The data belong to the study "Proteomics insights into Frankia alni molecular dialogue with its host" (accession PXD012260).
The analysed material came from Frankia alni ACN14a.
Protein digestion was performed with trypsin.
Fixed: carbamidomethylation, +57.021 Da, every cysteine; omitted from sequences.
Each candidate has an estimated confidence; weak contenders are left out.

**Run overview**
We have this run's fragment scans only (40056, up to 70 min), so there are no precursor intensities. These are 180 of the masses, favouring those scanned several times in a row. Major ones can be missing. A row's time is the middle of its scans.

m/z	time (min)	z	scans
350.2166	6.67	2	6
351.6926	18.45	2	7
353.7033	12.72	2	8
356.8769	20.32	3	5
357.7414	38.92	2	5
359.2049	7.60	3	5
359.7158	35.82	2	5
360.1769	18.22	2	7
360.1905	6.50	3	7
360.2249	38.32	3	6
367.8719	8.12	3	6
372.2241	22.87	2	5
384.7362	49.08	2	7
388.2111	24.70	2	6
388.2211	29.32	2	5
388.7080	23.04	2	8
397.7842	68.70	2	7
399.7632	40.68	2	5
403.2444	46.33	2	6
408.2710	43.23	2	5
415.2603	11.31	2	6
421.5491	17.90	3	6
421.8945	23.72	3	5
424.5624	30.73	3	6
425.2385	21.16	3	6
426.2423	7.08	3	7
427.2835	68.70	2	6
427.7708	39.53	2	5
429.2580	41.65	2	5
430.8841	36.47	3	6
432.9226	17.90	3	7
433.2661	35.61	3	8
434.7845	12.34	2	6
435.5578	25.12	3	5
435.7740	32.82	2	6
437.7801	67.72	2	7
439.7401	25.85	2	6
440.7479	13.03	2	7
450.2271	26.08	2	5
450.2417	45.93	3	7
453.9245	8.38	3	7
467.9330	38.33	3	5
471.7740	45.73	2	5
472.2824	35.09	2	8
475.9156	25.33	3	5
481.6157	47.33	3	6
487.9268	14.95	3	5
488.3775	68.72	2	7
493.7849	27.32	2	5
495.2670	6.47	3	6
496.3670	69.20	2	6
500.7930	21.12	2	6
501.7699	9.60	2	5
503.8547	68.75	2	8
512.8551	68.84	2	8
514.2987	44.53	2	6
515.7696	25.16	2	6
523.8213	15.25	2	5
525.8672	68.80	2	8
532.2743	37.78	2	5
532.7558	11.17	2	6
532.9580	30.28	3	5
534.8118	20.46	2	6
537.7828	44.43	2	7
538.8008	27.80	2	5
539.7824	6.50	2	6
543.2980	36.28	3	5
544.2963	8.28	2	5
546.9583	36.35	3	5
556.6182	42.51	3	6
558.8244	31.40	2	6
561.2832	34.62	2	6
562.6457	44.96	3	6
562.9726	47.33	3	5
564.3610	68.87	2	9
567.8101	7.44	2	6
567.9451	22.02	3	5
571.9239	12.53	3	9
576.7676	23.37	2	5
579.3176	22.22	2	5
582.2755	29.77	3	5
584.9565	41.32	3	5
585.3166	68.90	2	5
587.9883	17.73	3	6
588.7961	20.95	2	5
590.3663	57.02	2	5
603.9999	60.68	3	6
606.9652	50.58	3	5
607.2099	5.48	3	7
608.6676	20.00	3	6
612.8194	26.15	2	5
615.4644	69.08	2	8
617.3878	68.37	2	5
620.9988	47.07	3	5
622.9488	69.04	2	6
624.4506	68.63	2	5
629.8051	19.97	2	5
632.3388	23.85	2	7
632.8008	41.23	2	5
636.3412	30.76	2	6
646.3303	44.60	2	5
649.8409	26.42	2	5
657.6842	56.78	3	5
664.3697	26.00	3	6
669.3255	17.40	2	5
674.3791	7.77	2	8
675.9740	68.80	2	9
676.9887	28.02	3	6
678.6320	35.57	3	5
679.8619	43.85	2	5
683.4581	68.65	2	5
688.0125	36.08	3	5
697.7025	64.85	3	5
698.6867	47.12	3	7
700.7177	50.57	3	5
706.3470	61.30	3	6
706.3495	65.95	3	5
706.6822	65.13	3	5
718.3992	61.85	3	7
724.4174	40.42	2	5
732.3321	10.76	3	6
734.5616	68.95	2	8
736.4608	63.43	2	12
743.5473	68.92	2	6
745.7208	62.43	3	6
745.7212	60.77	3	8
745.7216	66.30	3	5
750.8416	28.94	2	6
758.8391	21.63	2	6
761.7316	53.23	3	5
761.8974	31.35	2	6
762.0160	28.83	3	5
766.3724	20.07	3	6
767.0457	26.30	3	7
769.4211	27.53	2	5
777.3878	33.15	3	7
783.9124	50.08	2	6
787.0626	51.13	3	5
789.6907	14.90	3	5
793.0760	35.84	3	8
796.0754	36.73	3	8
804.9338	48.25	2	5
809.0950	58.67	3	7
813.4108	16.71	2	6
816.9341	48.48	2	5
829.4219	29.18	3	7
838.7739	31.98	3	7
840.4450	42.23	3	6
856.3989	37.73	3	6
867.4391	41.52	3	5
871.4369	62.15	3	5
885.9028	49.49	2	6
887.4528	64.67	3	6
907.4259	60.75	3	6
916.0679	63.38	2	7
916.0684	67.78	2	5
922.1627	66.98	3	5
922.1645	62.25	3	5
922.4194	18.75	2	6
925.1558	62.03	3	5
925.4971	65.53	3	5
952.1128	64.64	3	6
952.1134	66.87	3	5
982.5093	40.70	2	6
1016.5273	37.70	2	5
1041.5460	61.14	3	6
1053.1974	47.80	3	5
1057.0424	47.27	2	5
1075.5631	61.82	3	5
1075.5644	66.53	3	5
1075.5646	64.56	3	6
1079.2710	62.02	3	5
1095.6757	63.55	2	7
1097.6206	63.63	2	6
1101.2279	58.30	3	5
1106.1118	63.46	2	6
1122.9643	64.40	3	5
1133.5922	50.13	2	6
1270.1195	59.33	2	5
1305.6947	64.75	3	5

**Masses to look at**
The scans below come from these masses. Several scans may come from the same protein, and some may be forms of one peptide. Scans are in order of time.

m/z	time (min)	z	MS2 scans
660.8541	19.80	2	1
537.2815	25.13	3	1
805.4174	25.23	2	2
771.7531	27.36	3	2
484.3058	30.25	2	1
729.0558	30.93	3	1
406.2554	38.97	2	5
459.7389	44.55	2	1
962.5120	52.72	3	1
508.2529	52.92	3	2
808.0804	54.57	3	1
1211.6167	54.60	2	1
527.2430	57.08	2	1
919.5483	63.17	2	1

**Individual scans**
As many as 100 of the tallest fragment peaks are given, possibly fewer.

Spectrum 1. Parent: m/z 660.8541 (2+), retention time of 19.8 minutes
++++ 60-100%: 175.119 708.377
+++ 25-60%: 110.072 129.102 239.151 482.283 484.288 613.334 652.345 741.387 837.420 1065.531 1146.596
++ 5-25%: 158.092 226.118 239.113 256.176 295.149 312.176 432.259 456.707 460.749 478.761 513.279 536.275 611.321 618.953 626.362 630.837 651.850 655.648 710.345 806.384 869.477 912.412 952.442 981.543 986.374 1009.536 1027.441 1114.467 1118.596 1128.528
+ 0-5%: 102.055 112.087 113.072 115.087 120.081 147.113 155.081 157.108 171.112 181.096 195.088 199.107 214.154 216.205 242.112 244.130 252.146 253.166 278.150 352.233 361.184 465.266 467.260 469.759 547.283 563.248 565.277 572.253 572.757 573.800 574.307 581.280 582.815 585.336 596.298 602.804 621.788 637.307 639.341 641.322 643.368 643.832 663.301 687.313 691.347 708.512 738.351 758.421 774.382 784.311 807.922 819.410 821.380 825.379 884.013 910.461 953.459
Sequences that fit:
  VRLDEPEAVHR (high, 99%)
Fragment ions:
102.055,imm E
110.072,imm H
112.087,imm R-NH3
157.108,y1-H2O
158.092,y1-NH3
171.112,internal AV
175.119,y1
239.151,b2-NH3
256.176,b2
295.149,y2-NH3
312.176,y2
352.233,b3-NH3
467.260,b4-NH3
482.283,y4
484.288,b4
565.277,b10-NH3^2+
573.800,b10^2+
574.307,b10^2+ isotope
585.336,a5
596.298,b5-NH3
602.804,y10-NH3^2+
611.321,y5
613.334,b5
651.850,precursor-H2O^2+
652.345,precursor-NH3^2+
691.347,y6-NH3
708.377,y6
819.410,y7-H2O
837.420,y7
910.461,b8
952.442,y8
1009.536,b9
1065.531,y9
1118.596,a10
1146.596,b10

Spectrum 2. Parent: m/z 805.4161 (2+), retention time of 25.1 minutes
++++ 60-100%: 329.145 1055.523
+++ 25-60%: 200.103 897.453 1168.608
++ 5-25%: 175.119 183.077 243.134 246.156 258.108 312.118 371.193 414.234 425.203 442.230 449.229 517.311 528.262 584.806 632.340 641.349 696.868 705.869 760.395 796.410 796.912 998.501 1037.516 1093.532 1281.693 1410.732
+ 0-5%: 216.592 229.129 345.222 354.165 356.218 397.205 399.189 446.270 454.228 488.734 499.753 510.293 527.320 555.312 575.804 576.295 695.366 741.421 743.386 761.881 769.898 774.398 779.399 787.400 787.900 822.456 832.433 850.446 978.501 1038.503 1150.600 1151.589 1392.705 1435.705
Sequences that fit:
  AQELLGTHQDATVAR (high, 99%)
Fragment ions:
175.119,y1
183.077,b2-NH3
200.103,b2
229.129,y2-NH3
243.134,internal EL
246.156,y2
258.108,internal QE
312.118,b3-NH3
329.145,b3
345.222,y3
356.218,internal ELL
371.193,internal QEL
414.234,a4
425.203,b4-NH3
442.230,b4
446.270,y4
449.229,y8^2+
499.753,y9^2+
517.311,y5
527.320,a5
528.262,y10^2+
555.312,b5
575.804,y11-H2O^2+
576.295,y11-NH3^2+
584.806,y11^2+
632.340,y6
641.349,y12^2+
695.366,b7-H2O
696.868,y13-H2O^2+
705.869,y13^2+
760.395,y7
769.898,y14^2+
796.410,precursor-H2O^2+
796.912,precursor-NH3^2+
832.433,b8-H2O
850.446,b8
897.453,y8
978.501,b9
998.501,y9
1037.516,y10-H2O
1038.503,y10-NH3
1055.523,y10
1093.532,b10
1150.600,y11-H2O
1151.589,y11-NH3
1168.608,y11
1281.693,y12
1410.732,y13
1435.705,b14

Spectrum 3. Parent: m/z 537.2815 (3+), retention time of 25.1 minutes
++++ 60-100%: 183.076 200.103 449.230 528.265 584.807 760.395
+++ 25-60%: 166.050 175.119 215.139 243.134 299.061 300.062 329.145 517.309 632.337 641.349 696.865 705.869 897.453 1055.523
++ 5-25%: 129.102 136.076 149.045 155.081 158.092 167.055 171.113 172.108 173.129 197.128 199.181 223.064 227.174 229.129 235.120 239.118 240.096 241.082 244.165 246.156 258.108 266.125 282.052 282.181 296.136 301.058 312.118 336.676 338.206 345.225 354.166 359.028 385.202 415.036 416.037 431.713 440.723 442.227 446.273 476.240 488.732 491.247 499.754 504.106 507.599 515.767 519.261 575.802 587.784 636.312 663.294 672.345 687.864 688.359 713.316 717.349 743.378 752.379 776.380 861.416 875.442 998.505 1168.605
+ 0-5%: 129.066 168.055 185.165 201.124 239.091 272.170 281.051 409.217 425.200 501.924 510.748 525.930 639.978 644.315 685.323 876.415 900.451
Same neutral mass as scan 2, in a different charge state and at about the same time. Recurring here: that scan's y9, y9^2+, y10, y10^2+, y11, y11^2+, y12^2+ and y13^2+.
Sequences that fit:
  AQELLGTHQDATVAR (high, 99%)
Fragment ions:
158.092,y1-NH3
171.113,internal LG
172.108,a2
173.129,internal TV-CO
175.119,y1
183.076,b2-NH3
199.181,internal LL-CO
200.103,b2
201.124,internal TV
215.139,internal EL-CO
227.174,internal LL
229.129,y2-NH3
240.096,internal QE-H2O
243.134,internal EL
246.156,y2
258.108,internal QE
266.125,internal HQ
296.136,internal GTH
312.118,b3-NH3
329.145,b3
345.225,y3
409.217,internal LGTH
425.200,b4-NH3
442.227,b4
446.273,y4
449.230,y8^2+
499.754,y9^2+
517.309,y5
519.261,y10-H2O^2+
528.265,y10^2+
575.802,y11-H2O^2+
584.807,y11^2+
632.337,y6
641.349,y12^2+
696.865,y13-H2O^2+
705.869,y13^2+
760.395,y7
897.453,y8
998.505,y9
1055.523,y10
1168.605,y11

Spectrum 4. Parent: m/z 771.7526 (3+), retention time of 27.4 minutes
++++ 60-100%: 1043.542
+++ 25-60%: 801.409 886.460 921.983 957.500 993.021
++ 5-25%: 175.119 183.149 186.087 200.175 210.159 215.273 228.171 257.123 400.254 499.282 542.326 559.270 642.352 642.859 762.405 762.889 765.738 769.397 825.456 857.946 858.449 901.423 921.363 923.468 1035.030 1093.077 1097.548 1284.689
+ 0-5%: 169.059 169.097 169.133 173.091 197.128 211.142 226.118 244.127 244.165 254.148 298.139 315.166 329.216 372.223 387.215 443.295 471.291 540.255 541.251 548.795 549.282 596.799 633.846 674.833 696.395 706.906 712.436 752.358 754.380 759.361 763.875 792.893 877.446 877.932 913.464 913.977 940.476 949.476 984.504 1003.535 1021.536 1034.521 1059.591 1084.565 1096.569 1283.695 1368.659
Sequences that fit:
  KVTAAAGLPVGHDRDELLHSAR (high, 99%)
Fragment ions:
169.133,internal PV-CO
173.091,internal TA
175.119,y1
197.128,internal PV
200.175,a2
210.159,b2-H2O
211.142,b2-NH3
226.118,internal TAA-H2O
228.171,b2
244.127,internal TAA
254.148,internal PVG
315.166,internal TAAA
329.216,b3
400.254,b4
443.295,a5
471.291,b5
542.326,b6
548.795,y9^2+
674.833,y11^2+
712.436,b8
765.738,precursor-H2O^3+
792.893,y14-NH3^2+
801.409,y14^2+
825.456,y7
857.946,y15^2+
858.449,y15^2+ isotope
877.446,y16-H2O^2+
886.460,y16^2+
913.464,y17-NH3^2+
913.977,b18-NH3^2+
921.983,y17^2+
923.468,y8-NH3
940.476,y8
957.500,y18^2+
984.504,y19-NH3^2+
993.021,y19^2+
1034.521,y20-H2O^2+
1035.030,y20-NH3^2+
1043.542,y20^2+
1084.565,y21-NH3^2+
1093.077,y21^2+
1096.569,y9

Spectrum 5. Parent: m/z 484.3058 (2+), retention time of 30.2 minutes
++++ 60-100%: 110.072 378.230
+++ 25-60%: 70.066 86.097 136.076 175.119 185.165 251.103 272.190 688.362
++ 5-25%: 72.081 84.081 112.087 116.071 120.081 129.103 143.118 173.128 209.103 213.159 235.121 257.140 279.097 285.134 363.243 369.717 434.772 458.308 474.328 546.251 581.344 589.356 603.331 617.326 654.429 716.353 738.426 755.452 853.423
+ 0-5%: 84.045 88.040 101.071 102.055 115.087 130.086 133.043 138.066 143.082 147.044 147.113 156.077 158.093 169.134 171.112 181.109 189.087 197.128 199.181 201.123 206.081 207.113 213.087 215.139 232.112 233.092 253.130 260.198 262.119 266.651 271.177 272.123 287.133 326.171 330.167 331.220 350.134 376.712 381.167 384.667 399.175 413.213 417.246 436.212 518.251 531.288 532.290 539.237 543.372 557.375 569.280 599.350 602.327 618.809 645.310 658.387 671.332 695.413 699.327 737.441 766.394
Sequences that fit:
  VLPDLVRR (high, 98%)
Fragment ions:
70.066,imm P
72.081,imm V
86.097,imm L/I
88.040,imm D
112.087,imm R-NH3
158.093,y1-NH3
175.119,y1
185.165,a2
213.159,b2
272.190,y4^2+
326.171,internal LPD
331.220,y2
369.717,y6-NH3^2+
378.230,y6^2+
434.772,y7^2+
543.372,y4
581.344,internal PDLVR
737.441,y6-H2O
738.426,y6-NH3
755.452,y6
Likely co-fragmented peptide: DYAAEIER, 2+, precursor 483.73. Ions: b2 279.097, b3 350.134, y3 417.246, y5 617.326, y6 688.362

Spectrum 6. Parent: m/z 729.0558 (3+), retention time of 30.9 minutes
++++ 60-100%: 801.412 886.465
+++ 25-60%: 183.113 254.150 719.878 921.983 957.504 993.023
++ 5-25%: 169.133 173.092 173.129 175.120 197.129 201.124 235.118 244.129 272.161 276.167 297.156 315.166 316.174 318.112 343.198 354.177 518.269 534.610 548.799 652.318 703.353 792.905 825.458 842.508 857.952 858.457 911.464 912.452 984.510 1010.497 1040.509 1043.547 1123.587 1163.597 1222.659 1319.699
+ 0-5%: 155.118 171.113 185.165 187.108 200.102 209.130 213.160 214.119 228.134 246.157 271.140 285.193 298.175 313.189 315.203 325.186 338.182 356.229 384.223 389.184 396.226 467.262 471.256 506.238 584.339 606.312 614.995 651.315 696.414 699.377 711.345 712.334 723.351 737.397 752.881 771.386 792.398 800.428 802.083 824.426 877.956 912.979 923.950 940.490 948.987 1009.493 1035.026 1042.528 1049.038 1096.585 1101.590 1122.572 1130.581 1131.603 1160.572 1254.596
Relative to scan 4, this peptide measures about 128.09 Da lighter. Recurring here: scan 4's y9^2+, y14^2+, y15^2+, y16^2+, y17^2+, y18^2+, y19^2+ and y20^2+. Moved by the same mass: scan 4's b3 to 201.124 (b2 here), b4 to 272.161 (b3 here), b5 to 343.198 (b4 here), b8 to 584.339 (b7 here).
Sequences that fit:
  VTAAAGLPVGHDRDELLHSAR (high, 99%)
Fragment ions:
169.133,internal PV-CO
171.113,internal GL
173.092,internal TA
173.129,a2
175.120,y1
183.113,b2-H2O
197.129,internal PV
200.102,internal AAG
201.124,b2
214.119,internal AAA
244.129,internal TAA
246.157,y2
254.150,b3-H2O
271.140,internal AAAG
272.161,b3
313.189,internal AAGL
315.166,internal TAAA
315.203,a4
325.186,b4-H2O
338.182,internal LHS
343.198,b4
396.226,b5-H2O
471.256,b6
506.238,internal PVGHD
548.799,y9^2+
584.339,b7
606.312,y10^2+
696.414,y6
703.353,y12^2+
752.881,y13^2+
792.398,y14-H2O^2+
792.905,b16-H2O^2+
801.412,y14^2+
825.458,y7
857.952,y15^2+
858.457,b17^2+
877.956,y16-NH3^2+
886.465,y16^2+
912.979,y17-H2O^2+
921.983,y17^2+
940.490,y8
948.987,y18-NH3^2+
957.504,y18^2+
984.510,y19-NH3^2+
993.023,y19^2+
1035.026,y20-NH3^2+
1043.547,y20^2+
1096.585,y9

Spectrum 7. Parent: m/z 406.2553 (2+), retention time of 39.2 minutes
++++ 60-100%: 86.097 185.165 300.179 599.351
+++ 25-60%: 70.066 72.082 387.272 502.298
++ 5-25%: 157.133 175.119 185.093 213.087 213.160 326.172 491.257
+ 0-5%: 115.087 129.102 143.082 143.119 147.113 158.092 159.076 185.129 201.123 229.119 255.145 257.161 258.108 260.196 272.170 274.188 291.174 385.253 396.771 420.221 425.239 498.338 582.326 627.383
Compared with scan 5, the neutral mass is about 156.10 Da lighter. The peaks in common include scan 5's b2 and y1. Shifted by that mass, divided by the ion's charge: that scan's y4 to 387.272 (y3 here), y6 to 599.351 (y5 here), y6^2+ to 300.179 (y5^2+ here).
Sequences that fit:
  VLPDLVR (medium, 65%)
  VIPDLVR (very low, 35%)
Fragment ions (top candidate):
70.066,imm P
72.082,imm V
86.097,imm L/I
158.092,y1-NH3
175.119,y1
185.093,internal PD-CO
185.165,a2
201.123,internal DL-CO
213.087,internal PD
213.160,b2
229.119,internal DL
257.161,y2-NH3
274.188,y2
291.174,y5-H2O^2+
300.179,y5^2+
326.172,internal LPD
387.272,y3
425.239,b4
502.298,y4
582.326,y5-NH3
599.351,y5

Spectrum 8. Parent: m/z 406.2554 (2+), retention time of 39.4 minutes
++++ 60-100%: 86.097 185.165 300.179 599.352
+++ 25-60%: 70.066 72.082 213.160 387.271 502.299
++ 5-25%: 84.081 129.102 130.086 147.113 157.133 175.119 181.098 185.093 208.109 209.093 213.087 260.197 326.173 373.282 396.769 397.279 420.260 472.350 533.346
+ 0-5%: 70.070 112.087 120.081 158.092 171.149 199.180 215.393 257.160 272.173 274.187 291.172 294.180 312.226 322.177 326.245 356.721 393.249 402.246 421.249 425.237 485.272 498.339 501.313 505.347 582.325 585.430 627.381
Compared with scan 5, the neutral mass is about 156.10 Da lighter. Recurring here: that scan's b2 and y1. Shifted by that mass, divided by the ion's charge: scan 5's y4 to 387.271 (y3 here), y6 to 599.352 (y5 here), y6^2+ to 300.179 (y5^2+ here), y7^2+ to 356.721 (y6^2+ here).
Sequences that fit:
  VLPDLVR (medium, 65%)
  VIPDLVR (very low, 35%)
Fragment ions (top candidate):
70.066,imm P
72.082,imm V
86.097,imm L/I
112.087,imm R-NH3
158.092,y1-NH3
175.119,y1
185.093,internal PD-CO
185.165,a2
213.087,internal PD
213.160,b2
257.160,y2-NH3
274.187,y2
291.172,y5-H2O^2+
300.179,y5^2+
326.173,internal LPD
356.721,y6^2+
387.271,y3
425.237,b4
485.272,y4-NH3
502.299,y4
582.325,y5-NH3
599.352,y5

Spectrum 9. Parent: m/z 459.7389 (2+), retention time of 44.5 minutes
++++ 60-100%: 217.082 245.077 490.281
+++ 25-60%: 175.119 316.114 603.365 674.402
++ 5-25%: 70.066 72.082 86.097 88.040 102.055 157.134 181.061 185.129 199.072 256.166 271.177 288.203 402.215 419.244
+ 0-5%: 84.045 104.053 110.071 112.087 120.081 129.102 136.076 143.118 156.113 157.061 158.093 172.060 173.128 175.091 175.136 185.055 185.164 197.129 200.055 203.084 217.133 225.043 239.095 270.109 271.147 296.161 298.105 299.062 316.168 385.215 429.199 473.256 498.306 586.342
Sequences that fit:
  DEALAMLR (high, 99%)
Fragment ions:
84.045,imm E-H2O
86.097,imm L/I
88.040,a1
102.055,imm E
104.053,imm M
112.087,imm R-NH3
157.134,internal AL-CO
158.093,y1-NH3
175.091,internal AM-CO
175.119,y1
185.129,internal AL
203.084,internal AM
217.082,a2
245.077,b2
256.166,internal ALA
271.177,y2-NH3
288.203,y2
298.105,b3-H2O
316.114,b3
316.168,internal LAM
402.215,y3-NH3
419.244,y3
429.199,b4
473.256,y4-NH3
490.281,y4
586.342,y5-NH3
603.365,y5
674.402,y6

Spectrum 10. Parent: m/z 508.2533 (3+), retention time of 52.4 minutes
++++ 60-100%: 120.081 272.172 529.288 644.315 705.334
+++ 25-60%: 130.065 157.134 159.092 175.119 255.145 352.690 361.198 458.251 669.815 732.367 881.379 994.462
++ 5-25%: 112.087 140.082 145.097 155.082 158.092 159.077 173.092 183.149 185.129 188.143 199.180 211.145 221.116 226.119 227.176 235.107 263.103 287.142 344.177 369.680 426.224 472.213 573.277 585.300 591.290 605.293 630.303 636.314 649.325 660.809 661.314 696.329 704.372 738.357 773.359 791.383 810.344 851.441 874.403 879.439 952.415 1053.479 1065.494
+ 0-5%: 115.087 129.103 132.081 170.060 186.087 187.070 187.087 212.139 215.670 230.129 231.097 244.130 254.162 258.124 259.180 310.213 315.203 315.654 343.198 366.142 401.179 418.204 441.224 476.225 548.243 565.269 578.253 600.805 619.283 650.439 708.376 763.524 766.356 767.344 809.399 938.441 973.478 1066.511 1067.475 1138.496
Sequences that fit:
  LAERDFFDAWPR (high, 99%)
Fragment ions:
112.087,imm R-NH3
120.081,imm F
157.134,a2
158.092,y1-NH3
159.077,internal DA-CO
159.092,imm W
175.119,y1
185.129,b2
187.070,internal DA
221.116,y3-NH3^2+
230.129,internal AW-CO
235.107,internal DF-CO
254.162,y2-H2O
255.145,y2-NH3
258.124,internal AW
263.103,internal DF
272.172,y2
401.179,internal ERD
441.224,y3-NH3
458.251,y3
472.213,internal AERD
529.288,y4
548.243,internal ERDF
585.300,b5
605.293,y9^2+
644.315,y5
660.809,y10-H2O^2+
661.314,y10-H2O^2+ isotope
669.815,y10^2+
696.329,y11-H2O^2+
704.372,a6
705.334,y11^2+
732.367,b6
791.383,y6
851.441,a7
879.439,b7
994.462,b8
1053.479,y8
1065.494,b9

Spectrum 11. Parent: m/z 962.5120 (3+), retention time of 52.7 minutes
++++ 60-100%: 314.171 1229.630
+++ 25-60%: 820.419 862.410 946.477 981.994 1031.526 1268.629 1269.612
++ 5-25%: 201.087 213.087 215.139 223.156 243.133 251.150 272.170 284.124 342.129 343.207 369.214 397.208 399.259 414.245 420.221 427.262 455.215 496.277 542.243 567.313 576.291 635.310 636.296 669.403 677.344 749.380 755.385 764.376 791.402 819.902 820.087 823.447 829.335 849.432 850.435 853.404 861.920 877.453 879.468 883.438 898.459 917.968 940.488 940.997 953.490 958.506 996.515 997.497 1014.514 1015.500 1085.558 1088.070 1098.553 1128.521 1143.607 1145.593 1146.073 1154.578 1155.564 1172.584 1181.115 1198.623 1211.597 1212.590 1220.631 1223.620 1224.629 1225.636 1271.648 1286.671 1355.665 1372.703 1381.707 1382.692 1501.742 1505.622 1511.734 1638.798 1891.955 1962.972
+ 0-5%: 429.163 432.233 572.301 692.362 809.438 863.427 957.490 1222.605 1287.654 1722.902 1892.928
Sequences that fit:
  LAELPADLVAGPVHETVSAHLSTGMAAAR with an M+1 precursor (high, 99%)
Fragment ions:
201.087,internal AE
215.139,internal EL-CO
223.156,internal HL-CO
243.133,internal EL
251.150,internal HL
284.124,internal PAD
314.171,b3
397.208,internal LPAD
399.259,a4
427.262,b4
496.277,internal PADLV
567.313,internal PADLVA
576.291,y6
677.344,y7
692.362,b7-H2O
764.376,y8
819.902,y16^2+
823.447,b8
877.453,y9
917.968,y18^2+
946.477,y19^2+
981.994,y20^2+
996.515,y10-H2O
997.497,y10-NH3
1014.514,y10
1031.526,y21^2+
1085.558,y11
1088.070,y22^2+
1145.593,y23^2+
1154.578,y12-H2O
1155.564,y12-NH3
1172.584,y12
1181.115,y24^2+
1220.631,y25-H2O^2+
1229.630,y25^2+
1271.648,y13
1355.665,y14-NH3
1372.703,y14
1501.742,y15
1638.798,y16
1891.955,y19
1962.972,y20

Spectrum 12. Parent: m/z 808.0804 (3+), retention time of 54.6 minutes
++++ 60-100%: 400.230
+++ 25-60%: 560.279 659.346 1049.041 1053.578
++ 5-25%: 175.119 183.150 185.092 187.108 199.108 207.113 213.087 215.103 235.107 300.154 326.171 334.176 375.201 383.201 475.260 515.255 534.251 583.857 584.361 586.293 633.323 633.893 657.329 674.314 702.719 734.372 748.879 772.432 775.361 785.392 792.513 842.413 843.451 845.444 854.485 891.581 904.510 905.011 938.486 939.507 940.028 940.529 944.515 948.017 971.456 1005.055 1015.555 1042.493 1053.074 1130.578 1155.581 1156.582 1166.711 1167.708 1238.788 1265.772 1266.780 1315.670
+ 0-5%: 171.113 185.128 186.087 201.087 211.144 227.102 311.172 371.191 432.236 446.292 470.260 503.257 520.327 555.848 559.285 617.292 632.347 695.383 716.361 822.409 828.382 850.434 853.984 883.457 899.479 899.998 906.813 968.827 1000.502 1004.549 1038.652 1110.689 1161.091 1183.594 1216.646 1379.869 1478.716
Sequences that fit:
  YAVEAVTPLYGQDATALVGQAER (high, 99%)
Fragment ions:
175.119,y1
207.113,a2
235.107,b2
300.154,internal AVE
334.176,b3
371.191,internal AVEA
375.201,y3
503.257,y4
534.251,b5
559.285,internal PLYGQ
560.279,y5
633.323,b6
659.346,y6
674.314,internal PLYGQD
716.361,b7-H2O
734.372,b7
772.432,y7
944.515,b9
1015.555,y10
1130.578,y11
1315.670,y13
1478.716,b14

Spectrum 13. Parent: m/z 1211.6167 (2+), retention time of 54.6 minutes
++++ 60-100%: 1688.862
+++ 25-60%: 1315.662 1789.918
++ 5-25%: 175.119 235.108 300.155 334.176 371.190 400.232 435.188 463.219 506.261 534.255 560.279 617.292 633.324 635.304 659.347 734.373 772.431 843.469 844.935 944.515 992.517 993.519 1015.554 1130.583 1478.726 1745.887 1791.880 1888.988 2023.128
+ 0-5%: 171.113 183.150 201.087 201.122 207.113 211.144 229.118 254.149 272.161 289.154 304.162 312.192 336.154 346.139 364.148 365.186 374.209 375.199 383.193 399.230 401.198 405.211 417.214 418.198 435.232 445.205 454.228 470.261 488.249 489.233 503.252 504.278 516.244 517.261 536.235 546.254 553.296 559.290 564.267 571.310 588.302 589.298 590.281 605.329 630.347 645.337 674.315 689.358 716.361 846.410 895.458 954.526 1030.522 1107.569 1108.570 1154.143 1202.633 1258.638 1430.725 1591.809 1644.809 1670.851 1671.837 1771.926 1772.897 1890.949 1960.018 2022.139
Same neutral mass as scan 12, at another charge and at about the same time. Recurring here: scan 12's y3, y4, y5, y6, y7, y10, y11 and y13.
Sequences that fit:
  YAVEAVTPLYGQDATALVGQAER (high, 99%)
Fragment ions:
171.113,internal AV
175.119,y1
183.150,internal PL-CO
201.087,internal EA
201.122,internal VT
207.113,a2
211.144,internal PL
229.118,internal VE
235.108,b2
254.149,internal AVT-H2O
272.161,internal AVT
300.155,internal AVE
304.162,y2
312.192,internal TPL
334.176,b3
371.190,internal AVEA
374.209,internal PLY
375.199,y3
445.205,b4-H2O
463.219,b4
503.252,y4
506.261,a5
516.244,b5-H2O
534.255,b5
559.290,internal PLYGQ
560.279,y5
605.329,a6
633.324,b6
659.347,y6
674.315,internal PLYGQD
716.361,b7-H2O
734.373,b7
772.431,y7
843.469,y8
844.935,y16^2+
895.458,y17^2+
944.515,b9
1015.554,y10
1107.569,b10
1108.570,b10 isotope
1130.583,y11
1258.638,y12
1315.662,y13
1478.726,b14
1591.809,y15
1670.851,y16-H2O
1671.837,y16-NH3
1688.862,y16
1745.887,b17-H2O
1772.897,y17-NH3
1789.918,y17
1888.988,y18
1960.018,y19

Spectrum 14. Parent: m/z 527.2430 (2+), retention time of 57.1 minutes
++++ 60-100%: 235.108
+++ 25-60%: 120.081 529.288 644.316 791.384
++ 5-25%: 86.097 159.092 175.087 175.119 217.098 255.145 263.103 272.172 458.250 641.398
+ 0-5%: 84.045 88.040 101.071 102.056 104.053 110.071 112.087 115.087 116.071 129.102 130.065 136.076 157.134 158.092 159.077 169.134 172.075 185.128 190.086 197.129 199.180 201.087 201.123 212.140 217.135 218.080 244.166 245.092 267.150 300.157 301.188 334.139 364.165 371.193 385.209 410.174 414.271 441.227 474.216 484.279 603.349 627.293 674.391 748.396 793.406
Compared with scan 10, this peptide measures about 469.27 Da lighter. Shared peaks include that scan's y1, y2, y3, y4, y5 and y6. Moved by the same mass: that scan's b6 to 263.103 (b2 here), b7 to 410.174 (b3 here).
Sequences that fit:
  DFFDAWPR (high, 99%)
Fragment ions:
88.040,a1
112.087,imm R-NH3
120.081,imm F
158.092,y1-NH3
159.092,imm W
175.119,y1
235.108,a2
245.092,b2-H2O
255.145,y2-NH3
263.103,b2
272.172,y2
334.139,internal FDA
410.174,b3
441.227,y3-NH3
458.250,y3
529.288,y4
627.293,y5-NH3
644.316,y5
791.384,y6

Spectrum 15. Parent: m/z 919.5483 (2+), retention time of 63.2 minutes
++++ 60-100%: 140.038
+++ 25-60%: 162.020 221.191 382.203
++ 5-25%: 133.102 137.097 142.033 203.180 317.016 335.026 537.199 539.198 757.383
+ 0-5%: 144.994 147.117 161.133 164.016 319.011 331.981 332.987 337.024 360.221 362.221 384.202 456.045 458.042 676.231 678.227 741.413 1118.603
Sequences that fit: unassigned

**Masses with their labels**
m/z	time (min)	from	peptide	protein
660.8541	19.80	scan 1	VRLDEPEAVHR	CHAD domain-containing protein (Q0RT28)
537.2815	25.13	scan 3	AQELLGTHQDATVAR	CHAD domain-containing protein (Q0RT28)
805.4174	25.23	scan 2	AQELLGTHQDATVAR	CHAD domain-containing protein (Q0RT28)
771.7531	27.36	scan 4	KVTAAAGLPVGHDRDELLHSAR	CHAD domain-containing protein (Q0RT28)
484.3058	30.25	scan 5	VLPDLVRR	CHAD domain-containing protein (Q0RT28)
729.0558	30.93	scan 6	VTAAAGLPVGHDRDELLHSAR	CHAD domain-containing protein (Q0RT28)
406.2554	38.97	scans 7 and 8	VLPDLVR (I or L uncertain)	CHAD domain-containing protein (Q0RT28)
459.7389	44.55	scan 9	DEALAMLR	CHAD domain-containing protein (Q0RT28)
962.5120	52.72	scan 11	LAELPADLVAGPVHETVSAHLSTGMAAAR with an M+1 precursor	CHAD domain-containing protein (Q0RT28)
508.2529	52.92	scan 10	LAERDFFDAWPR	CHAD domain-containing protein (Q0RT28)
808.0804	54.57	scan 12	YAVEAVTPLYGQDATALVGQAER	CHAD domain-containing protein (Q0RT28)
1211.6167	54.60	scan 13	YAVEAVTPLYGQDATALVGQAER	CHAD domain-containing protein (Q0RT28)
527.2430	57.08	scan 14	DFFDAWPR	CHAD domain-containing protein (Q0RT28)
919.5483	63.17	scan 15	no label	-

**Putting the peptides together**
- Scans 1, 2, 3, 4, 5, 6, 7, 8, 9, 10, 11, 12, 13 and 14: 11 peptides of CHAD domain-containing protein (FRAAL0601, Q0RT28). These scans cover residues 254-264, 319-355, 385-392, 400-421, 429-466 and 500-511 of its 522 residues.